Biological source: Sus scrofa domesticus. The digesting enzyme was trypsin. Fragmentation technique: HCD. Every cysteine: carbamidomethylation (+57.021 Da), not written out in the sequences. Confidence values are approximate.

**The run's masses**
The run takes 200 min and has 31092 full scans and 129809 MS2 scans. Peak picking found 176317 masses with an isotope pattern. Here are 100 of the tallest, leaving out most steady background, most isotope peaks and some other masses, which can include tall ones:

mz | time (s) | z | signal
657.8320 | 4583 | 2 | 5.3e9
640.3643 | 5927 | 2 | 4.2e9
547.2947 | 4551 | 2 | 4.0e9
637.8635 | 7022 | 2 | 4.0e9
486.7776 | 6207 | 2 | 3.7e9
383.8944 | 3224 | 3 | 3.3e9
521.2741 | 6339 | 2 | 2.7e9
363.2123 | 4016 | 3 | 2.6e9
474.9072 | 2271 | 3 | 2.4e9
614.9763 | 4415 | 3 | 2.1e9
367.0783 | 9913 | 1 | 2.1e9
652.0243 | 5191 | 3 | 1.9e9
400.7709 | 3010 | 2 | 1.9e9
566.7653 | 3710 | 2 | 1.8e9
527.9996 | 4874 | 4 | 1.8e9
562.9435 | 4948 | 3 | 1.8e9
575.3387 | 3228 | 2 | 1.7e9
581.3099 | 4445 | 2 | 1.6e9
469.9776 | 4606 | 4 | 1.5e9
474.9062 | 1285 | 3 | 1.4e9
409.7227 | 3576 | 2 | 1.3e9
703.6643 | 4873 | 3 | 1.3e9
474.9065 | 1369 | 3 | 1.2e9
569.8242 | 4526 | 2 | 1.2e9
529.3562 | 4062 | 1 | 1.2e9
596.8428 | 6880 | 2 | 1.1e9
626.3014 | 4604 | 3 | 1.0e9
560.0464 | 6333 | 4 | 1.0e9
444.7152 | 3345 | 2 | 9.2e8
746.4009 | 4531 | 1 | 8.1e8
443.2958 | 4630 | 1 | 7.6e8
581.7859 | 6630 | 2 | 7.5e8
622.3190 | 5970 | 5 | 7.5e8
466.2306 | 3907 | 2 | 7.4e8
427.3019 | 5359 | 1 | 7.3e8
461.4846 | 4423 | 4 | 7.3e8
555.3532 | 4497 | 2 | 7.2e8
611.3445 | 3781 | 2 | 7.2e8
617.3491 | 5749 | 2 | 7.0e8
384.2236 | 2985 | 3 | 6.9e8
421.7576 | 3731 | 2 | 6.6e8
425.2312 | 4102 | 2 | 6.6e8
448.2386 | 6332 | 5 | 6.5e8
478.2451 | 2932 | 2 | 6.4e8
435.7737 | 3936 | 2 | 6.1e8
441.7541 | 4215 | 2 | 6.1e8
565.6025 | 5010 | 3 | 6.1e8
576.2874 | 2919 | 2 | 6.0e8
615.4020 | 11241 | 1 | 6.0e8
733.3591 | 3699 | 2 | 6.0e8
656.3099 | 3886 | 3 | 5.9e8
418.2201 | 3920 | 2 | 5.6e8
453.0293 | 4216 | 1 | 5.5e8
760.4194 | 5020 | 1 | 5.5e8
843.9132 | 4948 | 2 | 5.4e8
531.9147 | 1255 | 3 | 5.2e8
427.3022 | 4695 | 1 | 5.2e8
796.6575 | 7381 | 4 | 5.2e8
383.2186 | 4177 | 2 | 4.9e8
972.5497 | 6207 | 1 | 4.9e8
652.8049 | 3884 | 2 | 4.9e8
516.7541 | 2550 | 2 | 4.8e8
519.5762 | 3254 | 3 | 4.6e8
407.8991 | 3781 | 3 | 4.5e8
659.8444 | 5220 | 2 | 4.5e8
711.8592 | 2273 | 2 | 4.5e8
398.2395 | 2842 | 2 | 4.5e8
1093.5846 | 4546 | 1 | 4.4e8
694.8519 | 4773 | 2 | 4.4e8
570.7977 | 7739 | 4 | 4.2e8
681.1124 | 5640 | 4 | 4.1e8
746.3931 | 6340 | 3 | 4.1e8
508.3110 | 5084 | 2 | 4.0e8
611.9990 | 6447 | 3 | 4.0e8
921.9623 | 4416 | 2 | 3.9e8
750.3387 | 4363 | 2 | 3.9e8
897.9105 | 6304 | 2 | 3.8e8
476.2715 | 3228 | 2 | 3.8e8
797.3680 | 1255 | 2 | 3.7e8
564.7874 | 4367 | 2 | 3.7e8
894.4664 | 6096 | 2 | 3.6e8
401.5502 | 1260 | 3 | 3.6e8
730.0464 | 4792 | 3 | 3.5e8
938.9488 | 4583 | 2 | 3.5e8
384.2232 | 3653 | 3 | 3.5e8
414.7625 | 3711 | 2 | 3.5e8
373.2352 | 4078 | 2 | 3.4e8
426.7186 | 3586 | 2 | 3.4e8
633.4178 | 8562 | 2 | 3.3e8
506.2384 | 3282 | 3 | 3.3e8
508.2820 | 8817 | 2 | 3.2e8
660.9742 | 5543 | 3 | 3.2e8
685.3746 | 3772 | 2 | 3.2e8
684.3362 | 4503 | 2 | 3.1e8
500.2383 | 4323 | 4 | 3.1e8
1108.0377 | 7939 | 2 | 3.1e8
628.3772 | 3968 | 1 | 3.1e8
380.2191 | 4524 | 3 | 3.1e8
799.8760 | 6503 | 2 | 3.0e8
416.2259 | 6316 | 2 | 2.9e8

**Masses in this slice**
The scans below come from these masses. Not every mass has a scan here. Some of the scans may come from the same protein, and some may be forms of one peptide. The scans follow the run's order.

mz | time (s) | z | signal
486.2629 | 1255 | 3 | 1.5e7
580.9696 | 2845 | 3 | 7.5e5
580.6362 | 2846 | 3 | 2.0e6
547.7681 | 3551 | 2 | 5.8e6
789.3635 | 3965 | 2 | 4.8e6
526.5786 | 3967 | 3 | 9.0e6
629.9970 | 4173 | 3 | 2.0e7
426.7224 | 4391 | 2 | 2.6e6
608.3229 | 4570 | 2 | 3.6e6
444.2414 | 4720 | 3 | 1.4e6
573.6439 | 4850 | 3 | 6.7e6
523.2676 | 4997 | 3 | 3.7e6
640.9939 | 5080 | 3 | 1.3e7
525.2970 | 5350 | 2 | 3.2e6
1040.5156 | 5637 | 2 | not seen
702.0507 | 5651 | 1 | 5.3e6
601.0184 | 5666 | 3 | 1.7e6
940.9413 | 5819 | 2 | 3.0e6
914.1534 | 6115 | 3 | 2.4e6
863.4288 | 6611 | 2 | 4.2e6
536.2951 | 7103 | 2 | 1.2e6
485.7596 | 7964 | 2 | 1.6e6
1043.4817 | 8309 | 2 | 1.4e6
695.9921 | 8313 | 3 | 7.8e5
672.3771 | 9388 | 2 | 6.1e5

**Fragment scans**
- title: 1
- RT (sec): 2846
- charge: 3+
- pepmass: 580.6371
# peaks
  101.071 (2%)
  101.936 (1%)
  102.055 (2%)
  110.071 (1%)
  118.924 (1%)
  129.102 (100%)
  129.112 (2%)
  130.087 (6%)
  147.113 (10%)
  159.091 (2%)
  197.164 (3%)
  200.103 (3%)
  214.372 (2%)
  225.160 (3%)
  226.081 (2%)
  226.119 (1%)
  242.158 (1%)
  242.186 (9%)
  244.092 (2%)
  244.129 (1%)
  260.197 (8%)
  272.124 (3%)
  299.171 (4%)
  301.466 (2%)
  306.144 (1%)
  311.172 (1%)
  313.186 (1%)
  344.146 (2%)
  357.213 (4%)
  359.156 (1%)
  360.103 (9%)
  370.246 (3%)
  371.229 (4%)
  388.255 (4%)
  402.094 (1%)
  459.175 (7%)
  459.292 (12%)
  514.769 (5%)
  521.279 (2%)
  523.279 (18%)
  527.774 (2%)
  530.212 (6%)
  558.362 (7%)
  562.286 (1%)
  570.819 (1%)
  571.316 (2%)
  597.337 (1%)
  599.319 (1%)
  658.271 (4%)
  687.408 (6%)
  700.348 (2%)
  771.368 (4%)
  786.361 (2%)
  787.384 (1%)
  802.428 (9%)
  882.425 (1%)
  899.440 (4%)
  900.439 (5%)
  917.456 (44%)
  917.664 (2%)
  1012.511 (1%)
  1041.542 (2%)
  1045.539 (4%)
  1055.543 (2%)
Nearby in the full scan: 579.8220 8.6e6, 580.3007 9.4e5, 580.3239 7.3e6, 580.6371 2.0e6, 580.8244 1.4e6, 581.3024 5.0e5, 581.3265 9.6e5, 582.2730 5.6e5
Assignment: ENLGQGVMANKHEAIK at M+1 (90%)
Peak assignments: 101.071: imm Q, 102.055: a1, 110.071: imm H, 129.102: y1-H2O, 130.087: y1-NH3, 147.113: y1, 226.081: b2-H2O, 242.186: y2-H2O, 244.092: b2, 260.197: y2, 299.171: y5(2+), 521.279: y9(2+), 570.819: y10(2+), 571.316: y10(2+)+i, 597.337: y5, 599.319: y11(2+), 882.425: b9-H2O, 1041.542: y9

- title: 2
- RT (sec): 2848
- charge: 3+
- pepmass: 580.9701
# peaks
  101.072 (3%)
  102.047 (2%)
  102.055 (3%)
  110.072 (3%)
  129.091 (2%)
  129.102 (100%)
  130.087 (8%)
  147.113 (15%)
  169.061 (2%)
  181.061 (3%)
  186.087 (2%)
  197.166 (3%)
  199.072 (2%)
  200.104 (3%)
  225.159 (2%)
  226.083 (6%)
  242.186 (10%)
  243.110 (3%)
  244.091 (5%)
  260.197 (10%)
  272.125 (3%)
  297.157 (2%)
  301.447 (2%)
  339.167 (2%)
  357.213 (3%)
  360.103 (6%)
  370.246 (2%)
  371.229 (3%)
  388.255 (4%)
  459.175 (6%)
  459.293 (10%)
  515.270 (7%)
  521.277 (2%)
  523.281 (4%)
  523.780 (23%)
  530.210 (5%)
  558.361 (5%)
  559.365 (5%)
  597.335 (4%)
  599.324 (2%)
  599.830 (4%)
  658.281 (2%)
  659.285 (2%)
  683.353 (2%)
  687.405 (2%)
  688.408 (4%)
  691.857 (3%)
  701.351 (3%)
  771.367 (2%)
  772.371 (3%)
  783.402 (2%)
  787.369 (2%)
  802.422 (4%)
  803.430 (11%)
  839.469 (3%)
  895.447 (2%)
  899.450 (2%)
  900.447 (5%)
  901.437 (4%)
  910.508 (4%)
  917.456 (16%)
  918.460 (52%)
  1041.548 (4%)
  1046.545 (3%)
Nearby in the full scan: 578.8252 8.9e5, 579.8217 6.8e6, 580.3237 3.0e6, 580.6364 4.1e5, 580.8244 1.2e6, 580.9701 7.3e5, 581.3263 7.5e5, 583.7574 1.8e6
Assignment: ENLGQGVMANKHEAIK at M+2 (99%)
Peak assignments: 101.072: imm Q, 102.055: a1, 110.072: imm H, 129.102: y1-H2O, 130.087: y1-NH3, 147.113: y1, 226.083: b2-H2O, 242.186: y2-H2O, 244.091: b2, 260.197: y2, 339.167: b3-H2O, 521.277: y9(2+), 597.335: y5, 599.324: y11(2+), 599.830: y11(2+)+i, 683.353: y13-NH3(2+), 691.857: y13(2+), 839.469: y7, 910.508: y8, 1041.548: y9

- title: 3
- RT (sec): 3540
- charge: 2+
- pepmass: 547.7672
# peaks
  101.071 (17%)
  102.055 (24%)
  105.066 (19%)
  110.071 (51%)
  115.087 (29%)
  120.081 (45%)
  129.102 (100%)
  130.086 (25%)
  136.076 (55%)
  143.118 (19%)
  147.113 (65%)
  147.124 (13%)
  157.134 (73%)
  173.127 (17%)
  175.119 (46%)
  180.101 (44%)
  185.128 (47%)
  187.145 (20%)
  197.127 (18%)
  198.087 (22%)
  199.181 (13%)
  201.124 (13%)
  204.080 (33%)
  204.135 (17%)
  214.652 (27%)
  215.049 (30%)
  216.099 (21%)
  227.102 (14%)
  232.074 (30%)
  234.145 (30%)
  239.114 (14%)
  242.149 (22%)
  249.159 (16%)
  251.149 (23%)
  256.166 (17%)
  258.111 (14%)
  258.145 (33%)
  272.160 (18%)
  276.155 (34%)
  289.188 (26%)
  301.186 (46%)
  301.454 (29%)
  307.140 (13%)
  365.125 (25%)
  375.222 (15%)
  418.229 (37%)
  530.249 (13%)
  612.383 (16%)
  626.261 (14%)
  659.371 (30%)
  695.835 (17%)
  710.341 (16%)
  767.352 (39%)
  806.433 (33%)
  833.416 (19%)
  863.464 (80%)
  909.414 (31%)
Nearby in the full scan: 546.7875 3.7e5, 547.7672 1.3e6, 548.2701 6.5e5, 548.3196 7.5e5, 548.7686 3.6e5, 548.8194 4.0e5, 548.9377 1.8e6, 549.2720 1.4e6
Assignment: ACGFIQEAAK (99%)
Peak assignments: 101.071: imm Q, 102.055: imm E, 120.081: imm F, 129.102: y1-H2O, 130.086: y1-NH3, 147.113: y1, 201.124: y2-NH3, 204.080: a2, 232.074: b2, 272.160: y3-NH3, 289.188: y3, 365.125: int CGF, 418.229: y4, 659.371: y6, 806.433: y7, 863.464: y8

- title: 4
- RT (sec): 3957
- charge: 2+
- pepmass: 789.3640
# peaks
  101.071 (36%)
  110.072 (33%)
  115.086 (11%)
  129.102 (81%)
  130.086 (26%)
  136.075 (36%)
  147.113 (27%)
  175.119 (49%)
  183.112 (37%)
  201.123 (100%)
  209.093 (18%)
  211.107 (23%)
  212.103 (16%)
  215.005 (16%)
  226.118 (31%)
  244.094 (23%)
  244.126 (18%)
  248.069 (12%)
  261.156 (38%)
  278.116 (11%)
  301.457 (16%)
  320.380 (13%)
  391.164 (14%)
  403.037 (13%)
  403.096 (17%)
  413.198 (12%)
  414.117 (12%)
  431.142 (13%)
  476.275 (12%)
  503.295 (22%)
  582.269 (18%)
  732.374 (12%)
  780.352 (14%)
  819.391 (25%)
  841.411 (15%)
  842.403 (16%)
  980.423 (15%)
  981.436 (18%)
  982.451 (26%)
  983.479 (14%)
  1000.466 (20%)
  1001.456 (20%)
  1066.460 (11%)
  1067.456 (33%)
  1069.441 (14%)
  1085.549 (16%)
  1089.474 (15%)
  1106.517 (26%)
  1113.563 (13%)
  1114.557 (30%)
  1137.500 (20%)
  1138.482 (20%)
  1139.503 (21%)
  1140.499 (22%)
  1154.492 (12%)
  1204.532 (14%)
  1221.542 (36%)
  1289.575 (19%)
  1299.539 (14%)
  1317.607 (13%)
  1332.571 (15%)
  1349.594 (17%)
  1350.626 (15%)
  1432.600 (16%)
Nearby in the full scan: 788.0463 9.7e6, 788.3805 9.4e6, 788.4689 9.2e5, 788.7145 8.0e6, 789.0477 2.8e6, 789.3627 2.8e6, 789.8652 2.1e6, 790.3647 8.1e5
Assignment: EVQDFYRDTYNK (99%)
Peak assignments: 101.071: imm Q, 129.102: y1-H2O, 130.086: y1-NH3, 136.075: imm Y, 147.113: y1, 201.123: a2, 211.107: b2-H2O, 244.126: y2-NH3, 261.156: y2, 780.352: prec-H2O(2+), 1089.474: y8-NH3, 1106.517: y8, 1137.500: b9-NH3, 1154.492: b9, 1204.532: y9-NH3, 1221.542: y9, 1299.539: b10-H2O, 1332.571: y10-NH3, 1349.594: y10

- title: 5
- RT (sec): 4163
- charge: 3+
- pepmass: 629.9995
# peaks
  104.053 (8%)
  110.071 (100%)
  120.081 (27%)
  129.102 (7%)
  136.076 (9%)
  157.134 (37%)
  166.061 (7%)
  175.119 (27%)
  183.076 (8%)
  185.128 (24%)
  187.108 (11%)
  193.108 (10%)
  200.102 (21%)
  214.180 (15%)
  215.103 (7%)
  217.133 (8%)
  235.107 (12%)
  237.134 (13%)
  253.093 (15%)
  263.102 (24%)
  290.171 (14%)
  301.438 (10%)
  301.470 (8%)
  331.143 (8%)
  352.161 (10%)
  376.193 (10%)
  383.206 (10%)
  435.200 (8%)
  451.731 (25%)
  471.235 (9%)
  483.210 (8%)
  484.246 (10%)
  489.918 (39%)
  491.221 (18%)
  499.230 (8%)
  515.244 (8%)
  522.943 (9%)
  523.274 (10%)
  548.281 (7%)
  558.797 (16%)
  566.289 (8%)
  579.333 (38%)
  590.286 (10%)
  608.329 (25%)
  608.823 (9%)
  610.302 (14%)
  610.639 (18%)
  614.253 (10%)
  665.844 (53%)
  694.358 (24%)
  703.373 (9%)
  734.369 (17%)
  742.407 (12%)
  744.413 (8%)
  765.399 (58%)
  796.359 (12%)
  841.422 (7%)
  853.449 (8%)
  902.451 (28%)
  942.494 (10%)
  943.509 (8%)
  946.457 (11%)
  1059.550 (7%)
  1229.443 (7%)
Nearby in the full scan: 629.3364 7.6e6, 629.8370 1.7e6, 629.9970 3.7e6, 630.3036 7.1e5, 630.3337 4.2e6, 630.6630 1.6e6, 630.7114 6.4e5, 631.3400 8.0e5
Assignment: not identified

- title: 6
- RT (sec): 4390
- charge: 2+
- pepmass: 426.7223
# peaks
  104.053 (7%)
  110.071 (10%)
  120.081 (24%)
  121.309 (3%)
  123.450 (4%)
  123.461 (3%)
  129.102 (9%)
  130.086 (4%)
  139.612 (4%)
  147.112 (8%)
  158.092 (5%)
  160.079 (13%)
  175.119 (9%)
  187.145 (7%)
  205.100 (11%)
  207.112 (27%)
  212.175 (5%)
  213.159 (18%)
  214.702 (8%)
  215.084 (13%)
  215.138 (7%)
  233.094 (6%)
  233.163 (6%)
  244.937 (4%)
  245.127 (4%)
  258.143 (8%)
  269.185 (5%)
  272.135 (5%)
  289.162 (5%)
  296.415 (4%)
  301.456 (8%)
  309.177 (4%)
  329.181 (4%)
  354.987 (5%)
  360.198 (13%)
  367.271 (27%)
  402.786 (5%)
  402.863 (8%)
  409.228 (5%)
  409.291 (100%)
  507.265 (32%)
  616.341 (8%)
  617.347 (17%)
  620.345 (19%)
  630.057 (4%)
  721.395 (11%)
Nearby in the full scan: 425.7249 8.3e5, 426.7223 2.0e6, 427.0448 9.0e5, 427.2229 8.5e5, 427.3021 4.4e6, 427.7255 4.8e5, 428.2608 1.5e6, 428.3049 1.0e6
Assignment: MTLFAGGR (99%)
Peak assignments: 104.053: imm M, 120.081: imm F, 158.092: y1-NH3, 175.119: y1, 205.100: a2, 215.084: b2-H2O, 233.094: b2, 272.135: y3-NH3, 289.162: y3, 360.198: y4, 507.265: y5, 620.345: y6, 721.395: y7

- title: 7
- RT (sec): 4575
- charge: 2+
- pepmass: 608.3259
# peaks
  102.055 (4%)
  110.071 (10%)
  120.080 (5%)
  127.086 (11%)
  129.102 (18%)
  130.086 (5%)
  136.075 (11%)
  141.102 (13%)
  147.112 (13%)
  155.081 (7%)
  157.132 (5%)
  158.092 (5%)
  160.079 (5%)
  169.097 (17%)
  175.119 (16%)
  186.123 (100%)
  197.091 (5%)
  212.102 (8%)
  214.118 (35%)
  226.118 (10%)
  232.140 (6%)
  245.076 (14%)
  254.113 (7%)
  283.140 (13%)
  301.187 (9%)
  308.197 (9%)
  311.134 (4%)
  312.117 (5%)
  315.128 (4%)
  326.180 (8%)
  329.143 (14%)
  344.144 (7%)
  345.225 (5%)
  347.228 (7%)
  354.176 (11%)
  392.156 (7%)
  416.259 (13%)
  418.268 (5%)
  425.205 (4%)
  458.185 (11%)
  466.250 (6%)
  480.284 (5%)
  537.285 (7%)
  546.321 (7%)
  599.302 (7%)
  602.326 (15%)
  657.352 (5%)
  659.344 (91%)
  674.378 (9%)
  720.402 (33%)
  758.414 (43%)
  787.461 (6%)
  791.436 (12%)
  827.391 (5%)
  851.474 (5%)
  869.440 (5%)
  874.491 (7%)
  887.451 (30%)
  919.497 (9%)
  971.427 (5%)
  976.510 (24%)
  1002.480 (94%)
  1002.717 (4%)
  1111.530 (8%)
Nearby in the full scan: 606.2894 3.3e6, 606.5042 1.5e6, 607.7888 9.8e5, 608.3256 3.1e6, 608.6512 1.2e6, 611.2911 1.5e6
Assignment: AAPGGAAPTIFSR (90%)
Peak assignments: 120.080: imm F, 158.092: y1-NH3, 175.119: y1, 326.180: a5, 354.176: b5, 537.285: y11(2+), 720.402: y6, 791.436: y7, 919.497: y9, 976.510: y10

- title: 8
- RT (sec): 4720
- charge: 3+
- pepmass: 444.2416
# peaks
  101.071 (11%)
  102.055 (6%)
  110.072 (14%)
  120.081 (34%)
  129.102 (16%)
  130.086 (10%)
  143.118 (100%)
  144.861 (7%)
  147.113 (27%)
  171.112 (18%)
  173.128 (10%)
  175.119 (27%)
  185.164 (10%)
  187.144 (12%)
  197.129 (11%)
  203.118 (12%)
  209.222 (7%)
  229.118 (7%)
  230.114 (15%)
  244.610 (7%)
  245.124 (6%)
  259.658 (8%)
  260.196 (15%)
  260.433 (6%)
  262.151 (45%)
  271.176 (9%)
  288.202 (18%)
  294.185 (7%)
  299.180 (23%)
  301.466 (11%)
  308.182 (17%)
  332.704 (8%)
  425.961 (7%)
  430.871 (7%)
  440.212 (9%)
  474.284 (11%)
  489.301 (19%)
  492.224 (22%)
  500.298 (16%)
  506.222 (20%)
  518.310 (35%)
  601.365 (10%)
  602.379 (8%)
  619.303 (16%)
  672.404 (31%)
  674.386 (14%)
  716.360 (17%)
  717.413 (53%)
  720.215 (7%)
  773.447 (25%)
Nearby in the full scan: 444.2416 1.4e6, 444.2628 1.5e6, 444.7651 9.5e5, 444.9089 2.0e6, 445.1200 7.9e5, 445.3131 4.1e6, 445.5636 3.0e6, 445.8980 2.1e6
Assignment: FRLTPPLEDSR (99%)
Peak assignments: 102.055: imm E, 120.081: imm F, 175.119: y1, 244.610: y4-H2O(2+), 245.124: y2-NH3, 259.658: b4(2+), 262.151: y2, 299.180: b5-H2O(2+), 308.182: b5(2+), 500.298: b4-H2O, 506.222: y4, 518.310: b4, 619.303: y5, 716.360: y6

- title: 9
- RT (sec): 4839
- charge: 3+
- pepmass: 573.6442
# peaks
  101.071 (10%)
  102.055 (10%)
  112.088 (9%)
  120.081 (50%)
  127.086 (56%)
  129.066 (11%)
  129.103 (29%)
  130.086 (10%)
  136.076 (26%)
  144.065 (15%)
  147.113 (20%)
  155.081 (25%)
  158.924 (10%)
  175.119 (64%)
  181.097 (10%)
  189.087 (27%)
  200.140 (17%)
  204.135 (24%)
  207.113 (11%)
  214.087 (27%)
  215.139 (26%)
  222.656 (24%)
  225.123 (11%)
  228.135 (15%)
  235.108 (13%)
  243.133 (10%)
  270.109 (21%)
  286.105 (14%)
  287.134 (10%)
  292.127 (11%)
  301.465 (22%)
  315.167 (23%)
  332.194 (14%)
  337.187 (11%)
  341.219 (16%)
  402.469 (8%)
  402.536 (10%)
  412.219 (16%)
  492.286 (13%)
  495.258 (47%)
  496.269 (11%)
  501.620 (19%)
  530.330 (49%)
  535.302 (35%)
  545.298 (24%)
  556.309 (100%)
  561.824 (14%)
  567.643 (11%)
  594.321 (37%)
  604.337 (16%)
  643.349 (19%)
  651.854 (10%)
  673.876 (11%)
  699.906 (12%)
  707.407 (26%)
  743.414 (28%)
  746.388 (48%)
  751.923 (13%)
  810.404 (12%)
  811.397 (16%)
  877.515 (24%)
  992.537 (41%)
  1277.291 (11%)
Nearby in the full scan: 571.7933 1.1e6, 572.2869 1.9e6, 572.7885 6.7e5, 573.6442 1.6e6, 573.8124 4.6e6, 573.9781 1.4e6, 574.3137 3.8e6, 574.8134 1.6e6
Assignment: KVPRHFMISGAYQGK (85%)
Peak assignments: 101.071: imm Q, 112.088: imm R-NH3, 120.081: imm F, 129.103: y1-H2O, 130.086: y1-NH3, 136.076: imm Y, 147.113: y1, 204.135: y2, 292.127: int GAY, 315.167: y3-NH3, 332.194: y3, 412.219: y8(2+), 495.258: y4, 567.643: prec-H2O(3+), 746.388: y13(2+)

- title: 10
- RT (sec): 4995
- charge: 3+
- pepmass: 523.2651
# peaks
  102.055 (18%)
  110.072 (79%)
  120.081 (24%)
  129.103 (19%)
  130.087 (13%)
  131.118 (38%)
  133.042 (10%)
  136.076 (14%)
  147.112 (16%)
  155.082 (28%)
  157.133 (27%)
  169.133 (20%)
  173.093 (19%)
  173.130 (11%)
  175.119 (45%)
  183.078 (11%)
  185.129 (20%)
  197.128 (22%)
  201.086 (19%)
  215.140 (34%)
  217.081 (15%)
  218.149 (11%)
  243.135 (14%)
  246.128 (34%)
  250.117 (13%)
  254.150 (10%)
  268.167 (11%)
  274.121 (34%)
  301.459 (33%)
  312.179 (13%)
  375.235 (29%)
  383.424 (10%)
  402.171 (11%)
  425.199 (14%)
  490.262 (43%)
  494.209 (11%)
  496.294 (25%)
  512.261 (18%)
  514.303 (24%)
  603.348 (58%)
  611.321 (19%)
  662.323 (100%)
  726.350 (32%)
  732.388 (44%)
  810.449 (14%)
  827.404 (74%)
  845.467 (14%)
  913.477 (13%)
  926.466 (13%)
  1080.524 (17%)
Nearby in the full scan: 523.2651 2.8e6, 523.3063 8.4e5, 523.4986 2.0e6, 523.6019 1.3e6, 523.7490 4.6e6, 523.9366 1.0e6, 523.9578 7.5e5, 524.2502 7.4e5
Assignment: LCLTGPVTDDALHR (99%)
Peak assignments: 110.072: imm H, 133.042: imm C(cam), 175.119: y1, 246.128: a2, 254.150: int GPV, 274.121: b2, 312.179: y2, 496.294: y4, 512.261: y9(2+), 611.321: y5, 726.350: y6, 827.404: y7, 926.466: y8, 1080.524: y10

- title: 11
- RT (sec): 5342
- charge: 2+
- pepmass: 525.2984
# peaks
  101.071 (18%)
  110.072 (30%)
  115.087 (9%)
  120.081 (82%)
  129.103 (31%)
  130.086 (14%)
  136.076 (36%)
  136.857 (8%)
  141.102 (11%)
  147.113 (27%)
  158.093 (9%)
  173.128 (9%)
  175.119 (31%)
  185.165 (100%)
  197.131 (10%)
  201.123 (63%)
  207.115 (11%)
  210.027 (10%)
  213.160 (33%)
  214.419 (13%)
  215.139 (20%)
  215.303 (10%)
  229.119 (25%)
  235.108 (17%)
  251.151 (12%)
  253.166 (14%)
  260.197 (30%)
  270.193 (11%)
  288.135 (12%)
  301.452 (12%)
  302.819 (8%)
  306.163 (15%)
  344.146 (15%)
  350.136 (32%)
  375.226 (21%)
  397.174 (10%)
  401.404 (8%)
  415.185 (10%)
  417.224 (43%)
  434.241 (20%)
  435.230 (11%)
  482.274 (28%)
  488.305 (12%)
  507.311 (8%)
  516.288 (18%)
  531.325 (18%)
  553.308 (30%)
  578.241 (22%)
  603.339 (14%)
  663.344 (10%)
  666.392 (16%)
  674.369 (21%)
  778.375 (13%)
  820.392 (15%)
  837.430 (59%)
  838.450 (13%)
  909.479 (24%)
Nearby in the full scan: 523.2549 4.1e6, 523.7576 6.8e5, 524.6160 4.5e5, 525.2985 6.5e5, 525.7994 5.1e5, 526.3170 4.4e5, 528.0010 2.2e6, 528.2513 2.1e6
Assignment: IVYADIDLK (99%)
Peak assignments: 129.103: y1-H2O, 130.086: y1-NH3, 136.076: imm Y, 147.113: y1, 185.165: a2, 213.160: b2, 260.197: y2, 344.146: int DID, 350.136: int YAD, 375.226: y3, 415.185: int ADID, 488.305: y4, 516.288: prec-H2O(2+), 603.339: y5, 674.369: y6, 837.430: y7

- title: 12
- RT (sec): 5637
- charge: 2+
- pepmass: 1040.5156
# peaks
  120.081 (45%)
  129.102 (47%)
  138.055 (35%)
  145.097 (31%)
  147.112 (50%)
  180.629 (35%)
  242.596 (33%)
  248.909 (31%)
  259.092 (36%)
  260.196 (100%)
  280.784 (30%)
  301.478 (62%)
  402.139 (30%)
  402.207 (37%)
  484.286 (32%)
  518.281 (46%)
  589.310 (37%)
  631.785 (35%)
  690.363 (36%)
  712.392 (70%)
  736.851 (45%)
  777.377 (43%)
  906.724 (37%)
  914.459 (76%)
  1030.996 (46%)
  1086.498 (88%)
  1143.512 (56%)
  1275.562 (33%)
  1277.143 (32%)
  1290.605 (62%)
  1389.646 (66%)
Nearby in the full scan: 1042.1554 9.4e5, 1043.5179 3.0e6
Assignment: IVDRIDSDGDGFVTAEELK at M+1 (99%)
Peak assignments: 120.081: imm F, 129.102: y1-H2O, 147.112: y1, 259.092: int EE, 260.196: y2, 484.286: b4, 518.281: y4, 589.310: y5, 690.363: y6, 712.392: b6, 736.851: b14-H2O(2+), 914.459: b8, 1030.996: prec-H2O(2+), 1086.498: b10, 1143.512: b11, 1290.605: b12, 1389.646: b13

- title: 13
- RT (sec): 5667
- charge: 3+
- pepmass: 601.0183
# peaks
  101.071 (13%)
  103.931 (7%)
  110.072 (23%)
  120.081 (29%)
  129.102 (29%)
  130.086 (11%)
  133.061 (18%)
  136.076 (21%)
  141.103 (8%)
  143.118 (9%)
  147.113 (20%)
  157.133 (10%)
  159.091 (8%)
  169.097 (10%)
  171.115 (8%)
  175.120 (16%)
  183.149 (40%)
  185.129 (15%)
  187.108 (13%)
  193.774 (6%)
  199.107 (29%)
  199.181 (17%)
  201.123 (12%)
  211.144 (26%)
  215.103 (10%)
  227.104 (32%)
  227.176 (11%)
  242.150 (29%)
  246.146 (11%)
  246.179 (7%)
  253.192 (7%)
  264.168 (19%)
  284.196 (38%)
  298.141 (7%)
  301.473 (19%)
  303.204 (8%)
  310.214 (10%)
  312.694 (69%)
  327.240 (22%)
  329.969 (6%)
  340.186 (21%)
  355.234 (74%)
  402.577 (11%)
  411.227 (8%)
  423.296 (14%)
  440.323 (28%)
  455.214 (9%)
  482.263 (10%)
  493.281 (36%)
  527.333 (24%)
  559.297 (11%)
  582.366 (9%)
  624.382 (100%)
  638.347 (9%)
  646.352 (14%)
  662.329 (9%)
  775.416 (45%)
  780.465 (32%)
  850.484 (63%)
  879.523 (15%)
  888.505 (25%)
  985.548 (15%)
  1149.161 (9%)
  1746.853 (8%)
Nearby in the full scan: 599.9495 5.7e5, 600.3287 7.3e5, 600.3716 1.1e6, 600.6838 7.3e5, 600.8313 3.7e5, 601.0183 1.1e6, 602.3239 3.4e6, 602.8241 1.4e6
Assignment: KLPELAAGVAPEPPLAAR at M+1 (90%)
Peak assignments: 175.120: y1, 264.168: y5(2+), 298.141: int APE, 312.694: y6(2+), 340.186: int LPE, 411.227: int PELA, 482.263: int PELAA, 527.333: y5, 624.382: y6, 780.465: b8, 850.484: y8, 879.523: b9

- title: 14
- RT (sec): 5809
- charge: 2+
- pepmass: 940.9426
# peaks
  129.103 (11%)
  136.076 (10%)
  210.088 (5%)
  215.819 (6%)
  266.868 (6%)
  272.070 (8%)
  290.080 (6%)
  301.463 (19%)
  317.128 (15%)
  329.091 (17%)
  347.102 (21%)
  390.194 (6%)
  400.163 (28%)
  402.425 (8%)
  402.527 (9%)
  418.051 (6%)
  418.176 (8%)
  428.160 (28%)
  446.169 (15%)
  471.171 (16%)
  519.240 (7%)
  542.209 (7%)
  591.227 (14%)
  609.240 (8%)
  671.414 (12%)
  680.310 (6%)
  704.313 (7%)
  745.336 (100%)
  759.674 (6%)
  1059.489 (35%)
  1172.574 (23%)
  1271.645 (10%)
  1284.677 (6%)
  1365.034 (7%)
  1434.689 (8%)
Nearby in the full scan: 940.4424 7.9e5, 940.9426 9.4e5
Assignment: ECGVYVIGGSIPEEDAGK at M+1 (99%)
Peak assignments: 129.103: y1-H2O, 136.076: imm Y, 272.070: b2-H2O, 290.080: b2, 317.128: int CGV, 329.091: b3-H2O, 347.102: b3, 390.194: y4, 418.176: a4, 428.160: b4-H2O, 446.169: b4, 471.171: int PEED, 519.240: y5, 542.209: int PEEDA, 591.227: b5-H2O, 609.240: b5, 745.336: y7, 1059.489: y11, 1172.574: y12, 1271.645: y13, 1434.689: y14

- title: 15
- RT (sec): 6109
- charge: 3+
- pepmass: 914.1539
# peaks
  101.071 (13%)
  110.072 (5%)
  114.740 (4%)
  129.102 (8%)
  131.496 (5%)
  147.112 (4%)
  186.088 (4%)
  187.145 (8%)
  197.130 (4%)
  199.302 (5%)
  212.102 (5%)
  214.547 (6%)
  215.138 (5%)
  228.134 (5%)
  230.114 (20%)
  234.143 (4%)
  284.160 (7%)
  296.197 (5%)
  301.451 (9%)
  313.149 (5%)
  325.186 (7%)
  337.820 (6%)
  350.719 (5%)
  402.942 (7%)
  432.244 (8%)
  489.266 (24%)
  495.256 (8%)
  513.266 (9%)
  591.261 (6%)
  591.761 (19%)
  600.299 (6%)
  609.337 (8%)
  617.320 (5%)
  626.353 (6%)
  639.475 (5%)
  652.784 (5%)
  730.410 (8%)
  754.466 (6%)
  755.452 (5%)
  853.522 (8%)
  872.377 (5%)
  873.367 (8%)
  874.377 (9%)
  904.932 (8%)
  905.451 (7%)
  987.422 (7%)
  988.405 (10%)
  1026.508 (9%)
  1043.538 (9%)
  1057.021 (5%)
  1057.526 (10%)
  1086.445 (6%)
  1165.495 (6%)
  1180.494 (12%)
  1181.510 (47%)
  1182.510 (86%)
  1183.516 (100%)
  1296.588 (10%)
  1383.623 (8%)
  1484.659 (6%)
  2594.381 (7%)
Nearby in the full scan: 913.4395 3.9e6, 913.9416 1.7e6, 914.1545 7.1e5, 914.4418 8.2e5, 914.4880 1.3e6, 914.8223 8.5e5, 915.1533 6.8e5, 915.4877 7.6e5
Assignment: KLGLVGWVQNTDQGTVQGQLQGPTSK at M+1 (85%)
Peak assignments: 101.071: imm Q, 129.102: y1-H2O, 147.112: y1, 234.143: y2, 432.244: y4, 489.266: y5, 513.266: y10-H2O(2+), 600.299: y6-NH3, 617.320: y6, 730.410: y7, 754.466: b7, 853.522: b8, 1026.508: y10-NH3, 1043.538: y10

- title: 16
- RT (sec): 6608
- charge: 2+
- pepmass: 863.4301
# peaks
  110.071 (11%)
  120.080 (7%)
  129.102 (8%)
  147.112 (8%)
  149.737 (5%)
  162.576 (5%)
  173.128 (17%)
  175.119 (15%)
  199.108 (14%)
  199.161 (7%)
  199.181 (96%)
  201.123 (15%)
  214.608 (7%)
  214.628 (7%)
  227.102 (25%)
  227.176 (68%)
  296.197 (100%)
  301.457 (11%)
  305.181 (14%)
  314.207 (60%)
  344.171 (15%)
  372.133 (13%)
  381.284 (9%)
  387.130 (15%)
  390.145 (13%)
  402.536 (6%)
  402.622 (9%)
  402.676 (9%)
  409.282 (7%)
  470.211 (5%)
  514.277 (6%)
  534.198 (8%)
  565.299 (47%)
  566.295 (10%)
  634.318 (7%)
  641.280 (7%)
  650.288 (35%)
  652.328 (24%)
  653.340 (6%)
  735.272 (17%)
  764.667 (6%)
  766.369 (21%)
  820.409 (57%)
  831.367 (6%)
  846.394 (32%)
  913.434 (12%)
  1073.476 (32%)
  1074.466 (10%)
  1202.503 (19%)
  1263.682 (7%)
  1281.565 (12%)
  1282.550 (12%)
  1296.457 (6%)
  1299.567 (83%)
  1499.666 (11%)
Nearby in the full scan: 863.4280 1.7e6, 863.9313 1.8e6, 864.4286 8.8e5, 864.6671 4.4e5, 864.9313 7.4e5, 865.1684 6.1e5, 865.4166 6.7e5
Assignment: IISLPECFNSPYGTK (99%)
Peak assignments: 120.080: imm F, 129.102: y1-H2O, 147.112: y1, 173.128: int IS-CO, 199.108: int PE-CO, 199.181: a2, 201.123: int IS, 227.102: int PE, 227.176: b2, 296.197: b3-H2O, 305.181: y3, 314.207: b3, 387.130: int PEC, 409.282: b4-H2O, 534.198: int PECF, 565.299: y5, 634.318: y6-H2O, 641.280: y11-H2O(2+), 650.288: y11(2+), 652.328: y6, 735.272: int PECFNS, 766.369: y7, 913.434: y8, 1073.476: y9, 1202.503: y10, 1281.565: y11-H2O, 1282.550: y11-NH3, 1299.567: y11, 1499.666: y13

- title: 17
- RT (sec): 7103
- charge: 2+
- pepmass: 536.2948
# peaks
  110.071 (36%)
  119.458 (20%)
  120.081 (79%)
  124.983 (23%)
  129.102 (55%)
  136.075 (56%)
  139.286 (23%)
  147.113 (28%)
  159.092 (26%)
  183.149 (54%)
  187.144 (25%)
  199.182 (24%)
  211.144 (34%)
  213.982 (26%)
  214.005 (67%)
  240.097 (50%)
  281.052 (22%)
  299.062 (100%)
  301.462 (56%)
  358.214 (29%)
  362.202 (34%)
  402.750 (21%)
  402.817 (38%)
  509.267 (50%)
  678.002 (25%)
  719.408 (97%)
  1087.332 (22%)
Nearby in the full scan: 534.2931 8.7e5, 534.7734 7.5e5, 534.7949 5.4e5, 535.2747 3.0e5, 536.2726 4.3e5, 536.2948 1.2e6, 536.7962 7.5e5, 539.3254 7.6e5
Assignment: [Gln->pyro-Glu]-QQIPIFSQK (99%)
Peak assignments: 120.081: imm F, 129.102: y1-H2O, 147.113: y1, 240.097: b2, 358.214: int PIF, 362.202: y3, 509.267: y4, 719.408: y6

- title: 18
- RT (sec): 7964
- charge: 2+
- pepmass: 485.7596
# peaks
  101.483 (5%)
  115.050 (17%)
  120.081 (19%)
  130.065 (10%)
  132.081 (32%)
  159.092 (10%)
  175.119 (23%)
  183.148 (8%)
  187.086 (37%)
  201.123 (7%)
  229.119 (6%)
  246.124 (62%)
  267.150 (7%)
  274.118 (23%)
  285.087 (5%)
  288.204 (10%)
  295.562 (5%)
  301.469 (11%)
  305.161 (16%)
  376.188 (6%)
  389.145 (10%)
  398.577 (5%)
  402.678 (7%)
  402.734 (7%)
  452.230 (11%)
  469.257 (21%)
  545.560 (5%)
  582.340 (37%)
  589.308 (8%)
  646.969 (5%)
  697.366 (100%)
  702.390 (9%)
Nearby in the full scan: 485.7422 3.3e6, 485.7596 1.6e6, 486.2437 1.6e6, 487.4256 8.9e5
Assignment: WSVYFLR (30%)
Peak assignments: 120.081: imm F, 159.092: imm W, 175.119: y1, 246.124: a2, 274.118: b2, 288.204: y2

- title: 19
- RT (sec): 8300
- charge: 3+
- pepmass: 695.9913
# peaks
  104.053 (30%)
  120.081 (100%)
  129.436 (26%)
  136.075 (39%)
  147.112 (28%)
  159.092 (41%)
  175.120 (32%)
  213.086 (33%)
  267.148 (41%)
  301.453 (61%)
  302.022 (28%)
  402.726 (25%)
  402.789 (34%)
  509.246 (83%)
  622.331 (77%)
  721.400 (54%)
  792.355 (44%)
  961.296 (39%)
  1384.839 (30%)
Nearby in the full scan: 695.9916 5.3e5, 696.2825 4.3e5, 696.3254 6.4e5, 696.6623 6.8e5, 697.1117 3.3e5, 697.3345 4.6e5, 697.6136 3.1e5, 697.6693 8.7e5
Assignment: CFIEEIPDETMVIGNYR (90%)
Peak assignments: 104.053: imm M, 120.081: imm F, 136.075: imm Y, 175.120: y1, 213.086: int PD, 509.246: y4, 622.331: y5, 721.400: y6, 792.355: b6

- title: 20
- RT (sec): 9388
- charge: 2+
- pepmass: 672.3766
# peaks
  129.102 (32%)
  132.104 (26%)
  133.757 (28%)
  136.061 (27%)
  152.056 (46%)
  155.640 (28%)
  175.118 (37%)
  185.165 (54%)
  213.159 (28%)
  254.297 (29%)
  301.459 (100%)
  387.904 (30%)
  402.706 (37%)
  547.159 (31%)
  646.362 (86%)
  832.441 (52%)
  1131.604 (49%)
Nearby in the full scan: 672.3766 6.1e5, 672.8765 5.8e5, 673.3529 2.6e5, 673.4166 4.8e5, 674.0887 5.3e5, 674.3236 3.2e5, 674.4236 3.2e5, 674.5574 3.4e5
Assignment: VLGELWPLFGGR (90%)
Peak assignments: 175.118: y1, 185.165: a2, 213.159: b2, 646.362: y6, 832.441: y7

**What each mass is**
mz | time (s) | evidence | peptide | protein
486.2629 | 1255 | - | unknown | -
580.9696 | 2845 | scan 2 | ENLGQGVMANKHEAIK at M+2 | EPHX1
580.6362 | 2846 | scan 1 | ENLGQGVMANKHEAIK at M+1 | EPHX1
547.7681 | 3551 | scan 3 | ACGFIQEAAK | NIT2
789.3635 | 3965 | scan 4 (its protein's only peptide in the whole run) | EVQDFYRDTYNK | CD9 (rests on one peptide)
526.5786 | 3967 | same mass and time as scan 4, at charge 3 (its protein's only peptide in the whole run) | EVQDFYRDTYNK | CD9 (rests on one peptide)
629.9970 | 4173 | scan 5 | unknown | -
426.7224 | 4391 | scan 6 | MTLFAGGR | a variant or close relative of TMED9
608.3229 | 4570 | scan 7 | AAPGGAAPTIFSR | HINT2
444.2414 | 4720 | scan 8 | FRLTPPLEDSR | EPHX1
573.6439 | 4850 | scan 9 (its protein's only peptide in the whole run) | KVPRHFMISGAYQGK | THEMIS2 (rests on one peptide)
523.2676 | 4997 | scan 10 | LCLTGPVTDDALHR | RASIP1
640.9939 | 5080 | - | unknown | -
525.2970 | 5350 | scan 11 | IVYADIDLK | NIT2
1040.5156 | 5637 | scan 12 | IVDRIDSDGDGFVTAEELK at M+1 | RCN1
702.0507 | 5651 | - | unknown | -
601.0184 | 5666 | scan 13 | KLPELAAGVAPEPPLAAR at M+1 | RASIP1
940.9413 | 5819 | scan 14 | ECGVYVIGGSIPEEDAGK at M+1 | NIT2
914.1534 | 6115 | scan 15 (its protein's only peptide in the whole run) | KLGLVGWVQNTDQGTVQGQLQGPTSK at M+1 | ACYP1 (rests on one peptide)
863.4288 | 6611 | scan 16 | IISLPECFNSPYGTK | NIT2
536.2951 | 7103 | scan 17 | [Gln->pyro-Glu]-QQIPIFSQK | NIT2
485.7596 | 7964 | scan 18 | WSVYFLR (only a guess) | ATP binding cassette subfamily D member 3 (A0A4X1URE7), if the peptide is right
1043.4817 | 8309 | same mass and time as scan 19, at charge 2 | CFIEEIPDETMVIGNYR | TMED9
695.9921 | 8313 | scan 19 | CFIEEIPDETMVIGNYR | TMED9
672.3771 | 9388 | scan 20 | VLGELWPLFGGR | ATP binding cassette subfamily D member 3 (A0A4X1URE7)

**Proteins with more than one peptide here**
- Scans 1, 2 and 8: 2 peptides of Epoxide hydrolase 1 (EPHX1, P79381). These scans cover residues 70-80 and 375-390 of its 454 residues.
- Scans 3, 11, 14, 16 and 17: 5 peptides of Omega-amidase NIT2 (NIT2, A0A4X1URT1). These scans cover residues 26-35, 40-54, 77-94, 243-251 and 258-266 of its 278 residues.
- Scans 6 and 19: 2 peptides of Beta-1,4-galactosyltransferase 7 (TMED9, A0A8D1JG30) or of its close relatives.
- Scans 10 and 13: 2 peptides of Ras-interacting protein 1 (RASIP1, I3LIC8). These scans cover residues 123-140 and 923-936 of its 967 residues.